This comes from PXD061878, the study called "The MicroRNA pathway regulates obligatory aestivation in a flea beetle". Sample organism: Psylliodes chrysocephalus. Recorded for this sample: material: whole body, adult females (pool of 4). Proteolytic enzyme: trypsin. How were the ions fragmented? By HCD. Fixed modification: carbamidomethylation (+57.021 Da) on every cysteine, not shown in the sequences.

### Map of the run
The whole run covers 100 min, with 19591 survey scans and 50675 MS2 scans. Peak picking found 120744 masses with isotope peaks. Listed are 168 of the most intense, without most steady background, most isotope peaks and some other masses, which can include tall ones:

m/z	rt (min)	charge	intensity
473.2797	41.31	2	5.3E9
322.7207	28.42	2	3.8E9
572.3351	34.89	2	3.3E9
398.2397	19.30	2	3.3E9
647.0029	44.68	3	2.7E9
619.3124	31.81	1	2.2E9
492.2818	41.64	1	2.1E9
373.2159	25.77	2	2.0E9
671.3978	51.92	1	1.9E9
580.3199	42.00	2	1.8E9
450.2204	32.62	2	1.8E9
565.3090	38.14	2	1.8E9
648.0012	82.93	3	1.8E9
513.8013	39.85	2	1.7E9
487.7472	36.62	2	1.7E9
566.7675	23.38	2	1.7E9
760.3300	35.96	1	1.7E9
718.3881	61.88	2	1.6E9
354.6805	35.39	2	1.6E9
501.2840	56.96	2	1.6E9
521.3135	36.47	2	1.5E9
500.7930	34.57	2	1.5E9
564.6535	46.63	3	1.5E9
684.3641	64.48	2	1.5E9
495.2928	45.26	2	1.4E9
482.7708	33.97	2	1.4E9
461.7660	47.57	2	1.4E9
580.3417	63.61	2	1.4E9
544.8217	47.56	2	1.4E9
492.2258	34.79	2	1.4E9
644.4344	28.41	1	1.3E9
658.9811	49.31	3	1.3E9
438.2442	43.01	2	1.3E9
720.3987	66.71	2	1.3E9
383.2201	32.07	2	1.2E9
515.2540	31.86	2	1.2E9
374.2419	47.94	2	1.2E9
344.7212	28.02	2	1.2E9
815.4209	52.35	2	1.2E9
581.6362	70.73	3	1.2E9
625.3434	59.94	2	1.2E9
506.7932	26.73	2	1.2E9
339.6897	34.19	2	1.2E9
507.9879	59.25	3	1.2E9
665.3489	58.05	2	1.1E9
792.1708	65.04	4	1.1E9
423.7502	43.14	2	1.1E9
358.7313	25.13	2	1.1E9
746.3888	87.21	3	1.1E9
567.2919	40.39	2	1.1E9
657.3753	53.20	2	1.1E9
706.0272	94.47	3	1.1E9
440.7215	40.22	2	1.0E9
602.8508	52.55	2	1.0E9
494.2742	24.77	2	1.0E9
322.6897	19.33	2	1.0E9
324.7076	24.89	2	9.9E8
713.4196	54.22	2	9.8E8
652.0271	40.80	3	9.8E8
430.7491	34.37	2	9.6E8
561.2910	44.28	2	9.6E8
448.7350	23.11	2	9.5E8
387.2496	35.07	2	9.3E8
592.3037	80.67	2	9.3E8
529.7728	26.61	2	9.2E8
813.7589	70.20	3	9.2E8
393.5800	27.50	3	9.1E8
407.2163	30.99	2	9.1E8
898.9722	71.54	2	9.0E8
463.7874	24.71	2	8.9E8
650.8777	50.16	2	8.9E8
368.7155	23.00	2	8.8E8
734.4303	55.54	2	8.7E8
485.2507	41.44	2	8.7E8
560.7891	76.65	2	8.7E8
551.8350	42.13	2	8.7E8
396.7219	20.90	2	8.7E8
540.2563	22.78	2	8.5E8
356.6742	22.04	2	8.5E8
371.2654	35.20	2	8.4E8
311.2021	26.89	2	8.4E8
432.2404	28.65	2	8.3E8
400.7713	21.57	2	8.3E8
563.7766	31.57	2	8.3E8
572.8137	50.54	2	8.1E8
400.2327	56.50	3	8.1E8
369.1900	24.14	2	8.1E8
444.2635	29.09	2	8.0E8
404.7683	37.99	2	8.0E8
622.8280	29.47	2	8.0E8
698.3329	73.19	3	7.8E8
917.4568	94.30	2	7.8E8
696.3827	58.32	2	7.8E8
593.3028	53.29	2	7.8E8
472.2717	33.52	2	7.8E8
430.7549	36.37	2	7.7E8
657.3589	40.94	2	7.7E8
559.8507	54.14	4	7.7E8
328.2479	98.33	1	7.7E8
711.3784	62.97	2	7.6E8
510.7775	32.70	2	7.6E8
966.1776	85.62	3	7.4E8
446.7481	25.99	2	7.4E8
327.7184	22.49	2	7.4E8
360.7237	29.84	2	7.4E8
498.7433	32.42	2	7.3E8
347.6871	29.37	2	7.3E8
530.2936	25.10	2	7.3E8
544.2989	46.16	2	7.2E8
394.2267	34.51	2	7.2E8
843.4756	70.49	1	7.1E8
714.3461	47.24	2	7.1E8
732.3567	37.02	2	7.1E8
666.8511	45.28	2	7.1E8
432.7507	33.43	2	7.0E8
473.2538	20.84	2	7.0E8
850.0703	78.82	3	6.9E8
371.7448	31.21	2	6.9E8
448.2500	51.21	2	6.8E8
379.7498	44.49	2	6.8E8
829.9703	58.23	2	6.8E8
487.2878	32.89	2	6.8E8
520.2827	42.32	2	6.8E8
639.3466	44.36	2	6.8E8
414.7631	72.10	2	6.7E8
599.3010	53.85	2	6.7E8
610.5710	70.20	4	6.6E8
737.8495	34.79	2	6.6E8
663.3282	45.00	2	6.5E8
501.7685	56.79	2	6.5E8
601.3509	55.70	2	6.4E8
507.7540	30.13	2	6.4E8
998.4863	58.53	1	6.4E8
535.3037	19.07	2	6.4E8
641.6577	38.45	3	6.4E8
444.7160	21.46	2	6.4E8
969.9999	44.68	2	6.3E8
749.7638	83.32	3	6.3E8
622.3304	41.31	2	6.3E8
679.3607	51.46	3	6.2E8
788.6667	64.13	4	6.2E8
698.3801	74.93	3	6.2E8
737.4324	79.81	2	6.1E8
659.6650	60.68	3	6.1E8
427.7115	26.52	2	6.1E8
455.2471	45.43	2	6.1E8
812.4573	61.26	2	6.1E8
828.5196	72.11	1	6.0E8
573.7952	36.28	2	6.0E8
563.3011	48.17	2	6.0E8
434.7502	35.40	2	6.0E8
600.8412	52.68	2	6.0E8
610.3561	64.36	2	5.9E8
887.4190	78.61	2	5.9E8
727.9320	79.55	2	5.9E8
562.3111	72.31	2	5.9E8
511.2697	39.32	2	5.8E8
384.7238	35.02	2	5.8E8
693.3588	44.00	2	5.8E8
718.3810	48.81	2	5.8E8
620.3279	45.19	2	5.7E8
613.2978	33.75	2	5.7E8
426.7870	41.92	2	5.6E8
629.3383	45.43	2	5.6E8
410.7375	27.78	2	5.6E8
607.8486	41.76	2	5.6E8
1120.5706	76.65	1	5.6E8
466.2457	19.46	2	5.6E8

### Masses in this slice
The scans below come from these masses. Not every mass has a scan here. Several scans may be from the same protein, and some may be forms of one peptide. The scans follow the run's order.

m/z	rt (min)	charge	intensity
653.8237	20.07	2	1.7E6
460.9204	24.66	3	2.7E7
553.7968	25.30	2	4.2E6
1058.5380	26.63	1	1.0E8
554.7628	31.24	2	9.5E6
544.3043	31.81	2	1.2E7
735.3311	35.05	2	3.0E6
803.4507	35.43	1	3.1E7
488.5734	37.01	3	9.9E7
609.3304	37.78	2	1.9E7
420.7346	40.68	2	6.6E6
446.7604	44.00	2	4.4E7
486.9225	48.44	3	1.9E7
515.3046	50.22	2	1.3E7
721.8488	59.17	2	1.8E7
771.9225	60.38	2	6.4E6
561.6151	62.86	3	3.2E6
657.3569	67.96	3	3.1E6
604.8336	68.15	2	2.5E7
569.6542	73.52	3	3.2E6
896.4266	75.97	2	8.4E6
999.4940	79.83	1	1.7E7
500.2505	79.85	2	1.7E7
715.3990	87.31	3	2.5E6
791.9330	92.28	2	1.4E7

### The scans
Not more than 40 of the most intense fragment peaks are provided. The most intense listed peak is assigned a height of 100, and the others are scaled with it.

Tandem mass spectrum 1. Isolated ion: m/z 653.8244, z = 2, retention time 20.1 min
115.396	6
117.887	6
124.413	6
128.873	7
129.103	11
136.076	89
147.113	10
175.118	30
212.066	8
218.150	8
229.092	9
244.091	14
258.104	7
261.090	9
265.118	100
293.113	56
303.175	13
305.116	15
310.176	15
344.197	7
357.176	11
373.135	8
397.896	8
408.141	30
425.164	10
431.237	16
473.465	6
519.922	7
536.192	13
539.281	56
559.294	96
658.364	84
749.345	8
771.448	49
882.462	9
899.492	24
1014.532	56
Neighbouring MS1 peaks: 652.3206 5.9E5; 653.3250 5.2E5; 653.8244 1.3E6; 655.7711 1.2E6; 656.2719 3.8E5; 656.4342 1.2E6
Candidates:
1. YEDQLVQQQR: 99%
Peak annotations:
136.076 imm Y
175.118 y1
244.091 int. DQ
265.118 a2
293.113 b2
303.175 y2
357.176 int. DQL
373.135 int. EDQ
408.141 b3
431.237 y3
536.192 b4
559.294 y4
658.364 y5
771.448 y6
1014.532 y8

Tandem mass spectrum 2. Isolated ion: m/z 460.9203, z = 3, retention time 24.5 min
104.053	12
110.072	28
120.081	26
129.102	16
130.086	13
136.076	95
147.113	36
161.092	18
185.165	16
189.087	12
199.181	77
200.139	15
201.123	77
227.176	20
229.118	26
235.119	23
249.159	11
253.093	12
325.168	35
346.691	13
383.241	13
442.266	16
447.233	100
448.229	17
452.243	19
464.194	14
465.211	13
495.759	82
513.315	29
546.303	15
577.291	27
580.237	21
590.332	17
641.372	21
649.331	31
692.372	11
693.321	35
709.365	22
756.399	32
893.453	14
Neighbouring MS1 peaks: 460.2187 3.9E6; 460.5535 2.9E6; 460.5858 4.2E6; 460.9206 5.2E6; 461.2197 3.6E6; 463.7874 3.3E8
Candidates: no reliable match

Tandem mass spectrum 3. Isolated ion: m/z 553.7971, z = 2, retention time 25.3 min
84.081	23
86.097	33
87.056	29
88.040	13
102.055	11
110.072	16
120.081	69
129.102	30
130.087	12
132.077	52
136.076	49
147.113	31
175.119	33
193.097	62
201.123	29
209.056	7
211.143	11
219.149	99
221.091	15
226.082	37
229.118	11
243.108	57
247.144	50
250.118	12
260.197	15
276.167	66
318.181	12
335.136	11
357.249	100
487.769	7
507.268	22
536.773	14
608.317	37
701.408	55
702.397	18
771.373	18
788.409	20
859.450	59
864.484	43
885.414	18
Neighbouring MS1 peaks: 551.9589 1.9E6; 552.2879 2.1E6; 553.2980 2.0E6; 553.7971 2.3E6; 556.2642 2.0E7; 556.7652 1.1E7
Candidates:
1. NQYGSSIPLK: 99%
Peak annotations:
84.081 imm K-NH3
86.097 imm L/I
87.056 a1
129.102 y1-H2O
130.087 y1-NH3
136.076 imm Y
147.113 y1
226.082 b2-NH3
243.108 b2
260.197 y2
357.249 y3
487.769 y9-H2O++
864.484 y8

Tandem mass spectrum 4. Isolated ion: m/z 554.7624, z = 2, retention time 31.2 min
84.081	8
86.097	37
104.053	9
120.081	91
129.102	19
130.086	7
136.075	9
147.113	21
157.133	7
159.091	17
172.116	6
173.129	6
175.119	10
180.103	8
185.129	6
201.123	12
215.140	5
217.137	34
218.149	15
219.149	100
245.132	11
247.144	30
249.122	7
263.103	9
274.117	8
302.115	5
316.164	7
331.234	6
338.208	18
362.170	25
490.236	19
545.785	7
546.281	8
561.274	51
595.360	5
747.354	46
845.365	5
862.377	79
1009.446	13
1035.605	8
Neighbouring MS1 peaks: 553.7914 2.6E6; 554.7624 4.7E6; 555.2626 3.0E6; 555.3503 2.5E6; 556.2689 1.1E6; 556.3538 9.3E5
Candidates:
1. VFDWANNSR: 99%
Peak annotations:
120.081 imm F
159.091 imm W
175.119 y1
219.149 a2
247.144 b2
263.103 int. FD
274.117 int. DW-CO
302.115 int. DW
362.170 b3
490.236 y4
561.274 y5
747.354 y6
862.377 y7
1009.446 y8

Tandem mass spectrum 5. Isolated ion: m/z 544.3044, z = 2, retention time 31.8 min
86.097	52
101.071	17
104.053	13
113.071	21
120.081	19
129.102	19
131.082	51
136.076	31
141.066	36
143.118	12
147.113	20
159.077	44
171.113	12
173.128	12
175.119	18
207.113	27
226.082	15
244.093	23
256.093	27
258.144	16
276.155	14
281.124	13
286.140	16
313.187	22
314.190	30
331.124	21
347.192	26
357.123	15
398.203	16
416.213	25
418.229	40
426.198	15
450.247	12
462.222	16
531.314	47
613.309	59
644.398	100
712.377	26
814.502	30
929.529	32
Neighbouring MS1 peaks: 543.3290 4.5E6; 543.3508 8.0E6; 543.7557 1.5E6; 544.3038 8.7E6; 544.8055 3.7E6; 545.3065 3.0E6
Candidates:
1. GTDGIILAAEK: 99%
Peak annotations:
86.097 imm L/I
129.102 y1-H2O
131.082 a2
141.066 b2-H2O
143.118 int. GI-CO
147.113 y1
159.077 b2
171.113 int. GI
256.093 b3-H2O
258.144 y2-H2O
276.155 y2
286.140 int. DGI
314.190 y6-NH3++
331.124 b4
347.192 y3
418.229 y4
426.198 b5-H2O
531.314 y5
644.398 y6
814.502 y8
929.529 y9

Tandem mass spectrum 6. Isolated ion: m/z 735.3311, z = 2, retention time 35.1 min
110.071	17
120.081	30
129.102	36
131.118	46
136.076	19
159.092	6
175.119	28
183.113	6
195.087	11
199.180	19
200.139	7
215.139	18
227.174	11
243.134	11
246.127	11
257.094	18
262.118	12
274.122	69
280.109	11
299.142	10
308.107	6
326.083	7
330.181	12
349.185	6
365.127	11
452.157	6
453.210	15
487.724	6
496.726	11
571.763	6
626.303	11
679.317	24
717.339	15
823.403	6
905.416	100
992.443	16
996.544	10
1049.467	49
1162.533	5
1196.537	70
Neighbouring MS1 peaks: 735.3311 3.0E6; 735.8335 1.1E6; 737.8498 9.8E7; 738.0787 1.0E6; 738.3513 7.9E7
Candidates:
1. LCFGSPEGCISSR: 99%
Peak annotations:
120.081 imm F
175.119 y1
246.127 a2
274.122 b2
280.109 int. CF-CO
308.107 int. CF
349.185 y3
365.127 int. CFG
452.157 int. CFGS
453.210 y8++
487.724 y9-H2O++
496.726 y9++
679.317 y6
905.416 y8
992.443 y9
1049.467 y10
1196.537 y11

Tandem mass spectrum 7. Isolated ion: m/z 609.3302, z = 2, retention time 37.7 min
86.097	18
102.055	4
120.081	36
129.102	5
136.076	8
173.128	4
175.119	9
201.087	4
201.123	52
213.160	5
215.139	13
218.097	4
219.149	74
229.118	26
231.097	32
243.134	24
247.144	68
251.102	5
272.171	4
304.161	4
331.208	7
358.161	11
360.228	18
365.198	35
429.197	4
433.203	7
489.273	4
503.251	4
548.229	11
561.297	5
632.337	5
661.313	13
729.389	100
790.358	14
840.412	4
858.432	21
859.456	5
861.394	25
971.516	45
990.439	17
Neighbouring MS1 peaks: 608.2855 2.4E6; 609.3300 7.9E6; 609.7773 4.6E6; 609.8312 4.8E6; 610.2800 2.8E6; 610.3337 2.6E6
Candidates:
1. FVLEPATEGVR: 99%
Peak annotations:
86.097 imm L/I
102.055 imm E
120.081 imm F
175.119 y1
213.160 int. VL
215.139 int. LE-CO
219.149 a2
231.097 int. TE
243.134 int. LE
247.144 b2
331.208 y3
360.228 b3
365.198 y7++
489.273 b4
561.297 y5
632.337 y6
729.389 y7
858.432 y8
971.516 y9
Probably co-isolated: DLEAELDEER, charge 2, m/z 609.78; its peaks: b2 229.118, y2 304.161, b3 358.161, b4 429.197, y3 433.203, y4 548.229, y5 661.313, y6 790.358, y7 861.394, y8 990.439

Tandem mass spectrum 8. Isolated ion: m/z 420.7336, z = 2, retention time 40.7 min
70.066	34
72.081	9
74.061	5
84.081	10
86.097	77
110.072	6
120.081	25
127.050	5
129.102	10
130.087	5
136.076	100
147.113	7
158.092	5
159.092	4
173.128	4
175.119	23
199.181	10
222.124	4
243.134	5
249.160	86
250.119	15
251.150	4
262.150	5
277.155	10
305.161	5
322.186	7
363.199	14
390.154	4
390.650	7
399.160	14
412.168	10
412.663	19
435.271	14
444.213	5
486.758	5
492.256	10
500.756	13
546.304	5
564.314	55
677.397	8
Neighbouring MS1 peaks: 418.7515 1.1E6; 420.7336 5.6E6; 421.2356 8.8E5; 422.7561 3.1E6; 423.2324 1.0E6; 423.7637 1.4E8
Candidates:
1. YIGVFNK: 45%
Peak annotations:
72.081 imm V
84.081 imm K-NH3
86.097 imm L/I
120.081 imm F
129.102 y1-H2O
130.087 y1-NH3
136.076 imm Y
147.113 y1
249.160 a2
277.155 b2
564.314 y5
677.397 y6

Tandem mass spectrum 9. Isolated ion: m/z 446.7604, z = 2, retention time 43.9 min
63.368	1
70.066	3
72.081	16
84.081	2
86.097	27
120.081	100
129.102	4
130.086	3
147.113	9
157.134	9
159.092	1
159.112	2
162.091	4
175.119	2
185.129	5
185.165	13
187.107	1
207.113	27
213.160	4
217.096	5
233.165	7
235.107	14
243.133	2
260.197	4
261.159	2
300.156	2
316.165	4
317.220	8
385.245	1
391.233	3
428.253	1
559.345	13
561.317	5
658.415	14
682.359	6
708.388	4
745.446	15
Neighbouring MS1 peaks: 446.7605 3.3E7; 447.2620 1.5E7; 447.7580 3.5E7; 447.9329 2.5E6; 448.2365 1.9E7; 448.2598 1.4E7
Candidates:
1. FSVLEGLK: 99%
Peak annotations:
72.081 imm V
84.081 imm K-NH3
86.097 imm L/I
120.081 imm F
129.102 y1-H2O
130.086 y1-NH3
147.113 y1
159.112 int. SV-CO
185.165 int. VL-CO
187.107 int. SV
207.113 a2
213.160 int. VL
217.096 b2-H2O
235.107 b2
243.133 int. LE
260.197 y2
300.156 int. LEG
316.165 b3-H2O
317.220 y3
428.253 y4-H2O
559.345 y5
658.415 y6
745.446 y7

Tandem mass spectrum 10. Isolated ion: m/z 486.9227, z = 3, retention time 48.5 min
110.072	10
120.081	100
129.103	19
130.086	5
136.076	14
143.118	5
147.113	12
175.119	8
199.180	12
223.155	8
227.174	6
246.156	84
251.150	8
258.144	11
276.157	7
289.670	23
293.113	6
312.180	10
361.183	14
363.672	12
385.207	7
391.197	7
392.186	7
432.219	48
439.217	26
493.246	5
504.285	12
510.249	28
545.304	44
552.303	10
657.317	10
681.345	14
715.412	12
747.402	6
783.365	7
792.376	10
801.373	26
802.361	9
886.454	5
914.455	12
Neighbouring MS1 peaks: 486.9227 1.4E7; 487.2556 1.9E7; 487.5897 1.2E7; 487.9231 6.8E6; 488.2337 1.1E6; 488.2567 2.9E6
Candidates:
1. HIGMAFSGLIADAR: 99%
Peak annotations:
110.072 imm H
120.081 imm F
175.119 y1
199.180 int. LI-CO
223.155 a2
227.174 int. LI
246.156 y2
251.150 b2
258.144 int. SGL
361.183 y3
363.672 b7-H2O++
392.186 b8-H2O++
432.219 y4
510.249 b5
545.304 y5
657.317 b6
715.412 y7
783.365 b8-H2O
801.373 b8
886.454 a9
914.455 b9
Probably co-isolated: FKDIFQEIYEK, charge 3, m/z 487.25; its peaks: y1 147.113, y2 276.157, b3 391.197, y3 439.217, b4 504.285, y4 552.303, y5 681.345

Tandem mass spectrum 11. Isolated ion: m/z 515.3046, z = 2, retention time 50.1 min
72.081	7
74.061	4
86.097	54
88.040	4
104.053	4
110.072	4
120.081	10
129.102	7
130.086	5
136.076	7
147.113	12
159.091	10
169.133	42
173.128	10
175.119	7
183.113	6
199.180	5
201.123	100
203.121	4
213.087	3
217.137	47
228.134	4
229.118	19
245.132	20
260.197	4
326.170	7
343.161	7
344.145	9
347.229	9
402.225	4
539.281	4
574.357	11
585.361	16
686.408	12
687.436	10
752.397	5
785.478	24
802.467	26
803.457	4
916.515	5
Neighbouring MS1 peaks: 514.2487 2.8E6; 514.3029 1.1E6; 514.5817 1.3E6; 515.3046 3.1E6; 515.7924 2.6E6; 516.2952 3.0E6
Candidates:
1. LMVTPDILK: 99%
Peak annotations:
72.081 imm V
74.061 imm T
86.097 imm L/I
88.040 imm D
104.053 imm M
129.102 y1-H2O
130.086 y1-NH3
147.113 y1
217.137 a2
245.132 b2
260.197 y2
326.170 int. PDI
585.361 y5
686.408 y6
752.397 b7-H2O
785.478 y7
916.515 y8

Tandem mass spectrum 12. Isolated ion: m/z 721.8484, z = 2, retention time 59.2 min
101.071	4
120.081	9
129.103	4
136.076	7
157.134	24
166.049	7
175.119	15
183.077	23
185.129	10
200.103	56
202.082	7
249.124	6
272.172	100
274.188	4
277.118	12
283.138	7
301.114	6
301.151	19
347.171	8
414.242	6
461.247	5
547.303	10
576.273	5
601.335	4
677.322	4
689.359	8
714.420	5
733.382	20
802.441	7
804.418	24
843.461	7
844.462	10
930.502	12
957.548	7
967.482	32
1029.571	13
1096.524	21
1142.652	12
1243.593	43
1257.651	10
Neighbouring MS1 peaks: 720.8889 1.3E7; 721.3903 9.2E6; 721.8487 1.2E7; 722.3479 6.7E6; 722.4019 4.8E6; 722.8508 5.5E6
Candidates:
1. AQFEYAWCLVR: 99%
Peak annotations:
101.071 imm Q
120.081 imm F
136.076 imm Y
175.119 y1
183.077 b2-NH3
200.103 b2
249.124 int. FE-CO
274.188 y2
277.118 int. FE
347.171 b3
547.303 y4
677.322 y10-H2O++
733.382 y5
804.418 y6
967.482 y7
1096.524 y8
1243.593 y9

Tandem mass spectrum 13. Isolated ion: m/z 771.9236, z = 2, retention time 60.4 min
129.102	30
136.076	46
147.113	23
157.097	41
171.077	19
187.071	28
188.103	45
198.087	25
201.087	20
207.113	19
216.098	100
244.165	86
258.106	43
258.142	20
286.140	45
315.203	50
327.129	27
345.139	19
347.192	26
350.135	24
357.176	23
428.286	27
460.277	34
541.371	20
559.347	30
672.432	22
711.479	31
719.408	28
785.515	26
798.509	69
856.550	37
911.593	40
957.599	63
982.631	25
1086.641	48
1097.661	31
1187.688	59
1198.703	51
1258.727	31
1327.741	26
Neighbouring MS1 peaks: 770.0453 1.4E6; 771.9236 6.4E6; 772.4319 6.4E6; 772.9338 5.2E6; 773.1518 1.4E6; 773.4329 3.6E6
Candidates:
1. NTETDALSGIILAPK: 99%
Peak annotations:
129.102 y1-H2O
147.113 y1
187.071 int. DA
188.103 a2
198.087 b2-H2O
216.098 b2
244.165 y2
258.142 int. LSG
315.203 y3
327.129 b3-H2O
345.139 b3
428.286 y4
541.371 y5
711.479 y7
798.509 y8
911.593 y9
982.631 y10
1097.661 y11
1198.703 y12
1327.741 y13
Probably co-isolated: VGEATETALIVLAEK, charge 2, m/z 772.43; its peaks: b2 157.097, b3 286.140, y3 347.192, b4 357.176, y4 460.277, y5 559.347, y6 672.432, y7 785.515, y8 856.550, y9 957.599, y10 1086.641, y11 1187.688, y12 1258.727

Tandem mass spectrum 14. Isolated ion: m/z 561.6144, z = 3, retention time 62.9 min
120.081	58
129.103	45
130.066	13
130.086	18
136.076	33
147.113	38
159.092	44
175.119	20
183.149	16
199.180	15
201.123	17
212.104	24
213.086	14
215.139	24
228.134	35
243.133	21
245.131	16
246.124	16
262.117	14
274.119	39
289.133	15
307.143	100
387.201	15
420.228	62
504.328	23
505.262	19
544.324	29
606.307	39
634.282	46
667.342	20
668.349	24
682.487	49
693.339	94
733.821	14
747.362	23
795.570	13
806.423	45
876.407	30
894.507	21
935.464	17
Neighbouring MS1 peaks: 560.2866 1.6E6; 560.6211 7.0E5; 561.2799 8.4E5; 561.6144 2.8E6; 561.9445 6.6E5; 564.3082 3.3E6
Candidates:
1. DKNFELELSWICK via the M+1 peak: 99%
Peak annotations:
120.081 imm F
129.103 y1-H2O
130.086 y1-NH3
147.113 y1
159.092 imm W
201.123 int. LS
215.139 int. EL-CO
243.133 int. EL
246.124 int. SW-CO
262.117 int. NF
274.119 int. SW
289.133 y2-H2O
307.143 y2
387.201 int. LSW
420.228 y3
606.307 y4
634.282 b5
693.339 y5
747.362 b6
806.423 y6
876.407 b7
935.464 y7

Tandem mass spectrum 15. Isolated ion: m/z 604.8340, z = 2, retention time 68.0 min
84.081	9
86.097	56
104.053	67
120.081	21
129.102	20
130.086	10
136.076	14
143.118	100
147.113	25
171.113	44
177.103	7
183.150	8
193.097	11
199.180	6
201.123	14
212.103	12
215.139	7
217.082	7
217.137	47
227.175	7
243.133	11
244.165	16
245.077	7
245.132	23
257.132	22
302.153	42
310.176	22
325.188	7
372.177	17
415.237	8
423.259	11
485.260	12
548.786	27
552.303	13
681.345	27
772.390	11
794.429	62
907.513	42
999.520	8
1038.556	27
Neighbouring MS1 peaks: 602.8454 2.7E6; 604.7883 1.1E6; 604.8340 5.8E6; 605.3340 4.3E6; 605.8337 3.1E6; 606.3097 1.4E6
Candidates:
1. GIMLLEELYK: 99%
Peak annotations:
84.081 imm K-NH3
86.097 imm L/I
104.053 imm M
129.102 y1-H2O
130.086 y1-NH3
136.076 imm Y
143.118 a2
147.113 y1
171.113 b2
199.180 int. LL-CO
215.139 int. LE-CO
217.137 int. IM-CO
227.175 int. LL
243.133 int. LE
245.132 int. IM
302.153 b3
310.176 y2
372.177 int. LEE
415.237 b4
423.259 y3
485.260 int. LLEE
552.303 y4
681.345 y5
794.429 y6
907.513 y7
1038.556 y8

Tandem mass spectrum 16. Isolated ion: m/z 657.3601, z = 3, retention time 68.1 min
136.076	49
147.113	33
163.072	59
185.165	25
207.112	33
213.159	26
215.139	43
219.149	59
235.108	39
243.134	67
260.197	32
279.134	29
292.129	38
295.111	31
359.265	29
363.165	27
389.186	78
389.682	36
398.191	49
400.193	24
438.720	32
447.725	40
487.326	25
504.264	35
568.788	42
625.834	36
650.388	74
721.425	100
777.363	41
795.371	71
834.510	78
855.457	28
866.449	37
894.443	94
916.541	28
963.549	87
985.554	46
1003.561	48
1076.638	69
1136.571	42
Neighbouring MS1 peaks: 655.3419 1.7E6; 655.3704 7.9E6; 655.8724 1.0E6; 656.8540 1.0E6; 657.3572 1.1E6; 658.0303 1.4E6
Candidates:
1. ERNPPNSVLEIAYQVLK: 99%
Peak annotations:
136.076 imm Y
147.113 y1
185.165 int. VL-CO
207.112 int. AY-CO
213.159 int. VL
215.139 int. LE-CO
235.108 int. AY
243.134 int. LE
260.197 y2
292.129 int. YQ
359.265 y3
363.165 int. AYQ
389.186 b7-H2O++
389.682 b7-NH3++
398.191 b7++
400.193 b3
438.720 b8-H2O++
447.725 b8++
487.326 y4
504.264 b9++
568.788 b10++
650.388 y5
721.425 y6
777.363 b7-H2O
795.371 b7
834.510 y7
866.449 a8
894.443 b8
963.549 y8
1076.638 y9
1136.571 b10

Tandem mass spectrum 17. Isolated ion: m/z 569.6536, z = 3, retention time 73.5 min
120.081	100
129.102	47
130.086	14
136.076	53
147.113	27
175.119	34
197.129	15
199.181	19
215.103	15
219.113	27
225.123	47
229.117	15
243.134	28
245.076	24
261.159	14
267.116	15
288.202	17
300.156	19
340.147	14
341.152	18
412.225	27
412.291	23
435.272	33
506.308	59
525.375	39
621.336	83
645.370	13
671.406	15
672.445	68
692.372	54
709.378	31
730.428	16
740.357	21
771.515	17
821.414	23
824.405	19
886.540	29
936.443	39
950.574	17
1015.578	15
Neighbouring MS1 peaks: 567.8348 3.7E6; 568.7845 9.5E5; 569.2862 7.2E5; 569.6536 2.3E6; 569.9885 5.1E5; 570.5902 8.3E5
Candidates:
1. KGLILFVDEADAFLR: 99%
Peak annotations:
120.081 imm F
175.119 y1
215.103 int. VD
219.113 int. AF
245.076 int. DE
261.159 int. LF
288.202 y2
412.291 b4
435.272 y3
506.308 y4
525.375 b5
621.336 y5
672.445 b6
692.372 y6
771.515 b7
821.414 y7
886.540 b8
936.443 y8
1015.578 b9

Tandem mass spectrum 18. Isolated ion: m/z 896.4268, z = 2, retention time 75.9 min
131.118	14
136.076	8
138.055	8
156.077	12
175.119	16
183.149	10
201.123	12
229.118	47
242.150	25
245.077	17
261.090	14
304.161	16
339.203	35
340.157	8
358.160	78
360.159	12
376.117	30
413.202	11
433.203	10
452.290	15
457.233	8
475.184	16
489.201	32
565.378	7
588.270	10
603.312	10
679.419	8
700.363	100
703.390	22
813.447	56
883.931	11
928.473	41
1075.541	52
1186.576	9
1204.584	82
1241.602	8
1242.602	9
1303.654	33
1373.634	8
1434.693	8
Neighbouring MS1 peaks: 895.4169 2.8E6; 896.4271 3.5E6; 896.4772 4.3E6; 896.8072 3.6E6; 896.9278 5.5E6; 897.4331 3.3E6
Candidates:
1. LDEMVEFDLPGLEER: 99%
Peak annotations:
175.119 y1
201.123 a2
229.118 b2
245.077 int. DE
261.090 int. EM
304.161 y2
358.160 b3
360.159 int. EMV
376.117 int. DEM
433.203 y3
475.184 int. DEMV
489.201 b4
588.270 b5
603.312 y5
700.363 y6
813.447 y7
928.473 y8
1075.541 y9
1186.576 y10-H2O
1204.584 y10
1303.654 y11
1434.693 y12

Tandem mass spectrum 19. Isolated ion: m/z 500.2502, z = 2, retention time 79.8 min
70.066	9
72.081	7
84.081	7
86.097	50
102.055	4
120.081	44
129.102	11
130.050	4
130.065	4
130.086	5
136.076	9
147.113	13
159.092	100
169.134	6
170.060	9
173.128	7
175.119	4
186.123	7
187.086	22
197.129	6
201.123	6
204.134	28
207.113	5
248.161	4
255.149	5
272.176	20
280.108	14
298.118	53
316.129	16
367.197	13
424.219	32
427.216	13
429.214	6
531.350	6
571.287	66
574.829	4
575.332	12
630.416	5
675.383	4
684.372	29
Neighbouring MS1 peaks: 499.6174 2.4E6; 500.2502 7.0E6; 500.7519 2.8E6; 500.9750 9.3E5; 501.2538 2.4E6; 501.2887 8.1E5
Candidates:
1. [Acetyl]-SWIFGYGK: 99%
Peak annotations:
84.081 imm K-NH3
86.097 imm L/I
102.055 a1
120.081 imm F
129.102 y1-H2O
130.050 b1
130.086 y1-NH3
136.076 imm Y
147.113 y1
159.092 imm W
186.123 y2-H2O
204.134 y2
298.118 b2-H2O
316.129 b2
367.197 y3
424.219 y4
427.216 y7-NH3++
429.214 b3
571.287 y5
684.372 y6

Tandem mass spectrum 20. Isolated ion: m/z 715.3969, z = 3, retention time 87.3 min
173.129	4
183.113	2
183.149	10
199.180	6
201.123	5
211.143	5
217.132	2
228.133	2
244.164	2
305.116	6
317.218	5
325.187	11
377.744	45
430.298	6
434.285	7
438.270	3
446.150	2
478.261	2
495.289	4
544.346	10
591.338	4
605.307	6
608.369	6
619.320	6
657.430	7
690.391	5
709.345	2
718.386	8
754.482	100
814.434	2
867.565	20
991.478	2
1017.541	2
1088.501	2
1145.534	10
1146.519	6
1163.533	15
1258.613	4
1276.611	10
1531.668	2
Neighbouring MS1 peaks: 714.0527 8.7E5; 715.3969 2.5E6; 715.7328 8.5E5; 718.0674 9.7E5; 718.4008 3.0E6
Candidates:
1. LGPFGFVGTDDGIIPLNLGLK via the M+1 peak: 98%
Peak annotations:
183.149 int. IP-CO
211.143 int. IP
228.133 int. LN
317.218 y3
325.187 int. PLN
377.744 y7++
430.298 y4
434.285 y8++
438.270 int. IPLN
495.289 int. PLNLG
544.346 y5
605.307 int. PFGFVG
619.320 b6
657.430 y6
690.391 a7
718.386 b7
754.482 y7
867.565 y8
991.478 b10
1088.501 b11-H2O
1145.534 b12-H2O
1163.533 b12
1258.613 b13-H2O
1276.611 b13

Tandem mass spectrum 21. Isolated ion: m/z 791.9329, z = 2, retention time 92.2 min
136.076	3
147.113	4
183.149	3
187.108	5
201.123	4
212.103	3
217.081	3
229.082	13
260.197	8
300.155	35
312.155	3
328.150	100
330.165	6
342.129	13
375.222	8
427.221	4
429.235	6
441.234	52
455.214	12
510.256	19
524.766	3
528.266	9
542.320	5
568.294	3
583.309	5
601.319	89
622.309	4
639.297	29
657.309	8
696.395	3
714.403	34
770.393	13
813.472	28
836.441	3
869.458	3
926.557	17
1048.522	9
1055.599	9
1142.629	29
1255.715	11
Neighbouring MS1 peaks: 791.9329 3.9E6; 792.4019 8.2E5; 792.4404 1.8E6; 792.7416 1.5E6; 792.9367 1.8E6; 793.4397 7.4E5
Candidates:
1. [Acetyl]-ADVLSEIVLPEDLK: 99%
Peak annotations:
147.113 y1
201.123 int. LS
217.081 int. SE
229.082 b2
260.197 y2
300.155 a3
312.155 int. LSE-H2O
328.150 b3
330.165 int. LSE
342.129 int. PED
375.222 y3
429.235 int. VLSE
441.234 b4
455.214 int. LPED
510.256 b5-H2O
528.266 b5
583.309 y5-H2O
601.319 y5
639.297 b6-H2O
657.309 b6
696.395 y6-H2O
714.403 y6
770.393 b7
813.472 y7
869.458 b8
926.557 y8
1055.599 y9
1142.629 y10
1255.715 y11

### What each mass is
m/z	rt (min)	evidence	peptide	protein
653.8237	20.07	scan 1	YEDQLVQQQR	AAA+ ATPase domain-containing protein (A0A9P0CT69)
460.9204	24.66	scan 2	unassigned	-
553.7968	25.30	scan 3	NQYGSSIPLK	Proteasome subunit alpha type (A0A9P0CDY8)
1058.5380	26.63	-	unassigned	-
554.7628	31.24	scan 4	VFDWANNSR	AAA+ ATPase domain-containing protein (A0A9P0CT69)
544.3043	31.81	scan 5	GTDGIILAAEK	Proteasome subunit alpha type (A0A9P0CDY8)
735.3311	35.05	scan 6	LCFGSPEGCISSR	Ferric-chelate reductase 1 homolog (A0A9P0CKF4)
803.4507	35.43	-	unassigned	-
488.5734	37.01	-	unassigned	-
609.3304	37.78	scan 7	FVLEPATEGVR	AAA+ ATPase domain-containing protein (A0A9P0CT69)
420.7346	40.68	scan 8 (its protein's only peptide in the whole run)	YIGVFNK (only a guess)	Sodium channel protein Nach (A0A9P0CG29), if the peptide is right (rests on one peptide)
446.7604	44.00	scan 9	FSVLEGLK	AAA+ ATPase domain-containing protein (A0A9P0CT69)
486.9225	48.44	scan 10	HIGMAFSGLIADAR	Proteasome subunit alpha type (A0A9P0CDY8)
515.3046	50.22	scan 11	LMVTPDILK	Lipocalin/cytosolic fatty-acid binding domain-containing protein (A0A9P0G7B1)
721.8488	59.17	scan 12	AQFEYAWCLVR	Mitochondrial fission 1 protein (A0A9P0CC70)
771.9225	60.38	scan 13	NTETDALSGIILAPK	AAA+ ATPase domain-containing protein (A0A9P0CT69)
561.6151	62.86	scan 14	DKNFELELSWICK via the M+1 peak	Proteasome subunit alpha type (A0A9P0CDY8)
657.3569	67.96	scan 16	ERNPPNSVLEIAYQVLK	Lipocalin/cytosolic fatty-acid binding domain-containing protein (A0A9P0G7B1)
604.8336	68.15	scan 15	GIMLLEELYK	Mitochondrial fission 1 protein (A0A9P0CC70)
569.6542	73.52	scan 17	KGLILFVDEADAFLR	AAA+ ATPase domain-containing protein (A0A9P0CT69)
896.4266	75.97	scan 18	LDEMVEFDLPGLEER	AAA+ ATPase domain-containing protein (A0A9P0CT69)
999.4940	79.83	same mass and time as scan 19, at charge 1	[Acetyl]-SWIFGYGK	AAA+ ATPase domain-containing protein (A0A9P0CT69)
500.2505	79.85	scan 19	[Acetyl]-SWIFGYGK	AAA+ ATPase domain-containing protein (A0A9P0CT69)
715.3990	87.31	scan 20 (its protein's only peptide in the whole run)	LGPFGFVGTDDGIIPLNLGLK via the M+1 peak	Carboxylic ester hydrolase (A0A9P0D7C6) (rests on one peptide)
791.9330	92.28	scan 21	[Acetyl]-ADVLSEIVLPEDLK	Mitochondrial fission 1 protein (A0A9P0CC70)

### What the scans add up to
- Scans 1, 4, 7, 9, 13, 17, 18 and 19: 8 peptides of AAA+ ATPase domain-containing protein (PSYICH_LOCUS5136, A0A9P0CT69). These scans cover residues 2-9, 147-156, 297-304, 315-329, 401-424, 473-487 and 498-508 of its 663 residues.
- Scans 3, 5, 10 and 14: 4 peptides of Proteasome subunit alpha type (PSYICH_LOCUS2210, A0A9P0CDY8). These scans cover residues 42-52, 73-86, 101-110 and 206-218 of its 254 residues.
- Scans 11 and 16: 2 peptides of Lipocalin/cytosolic fatty-acid binding domain-containing protein (PSYICH_LOCUS929, A0A9P0G7B1). These scans cover residues 97-105 and 144-160 of its 179 residues.
- Scans 12, 15 and 21: 3 peptides of Mitochondrial fission 1 protein (PSYICH_LOCUS608, A0A9P0CC70). These scans cover residues 2-15, 34-44 and 54-63 of its 151 residues.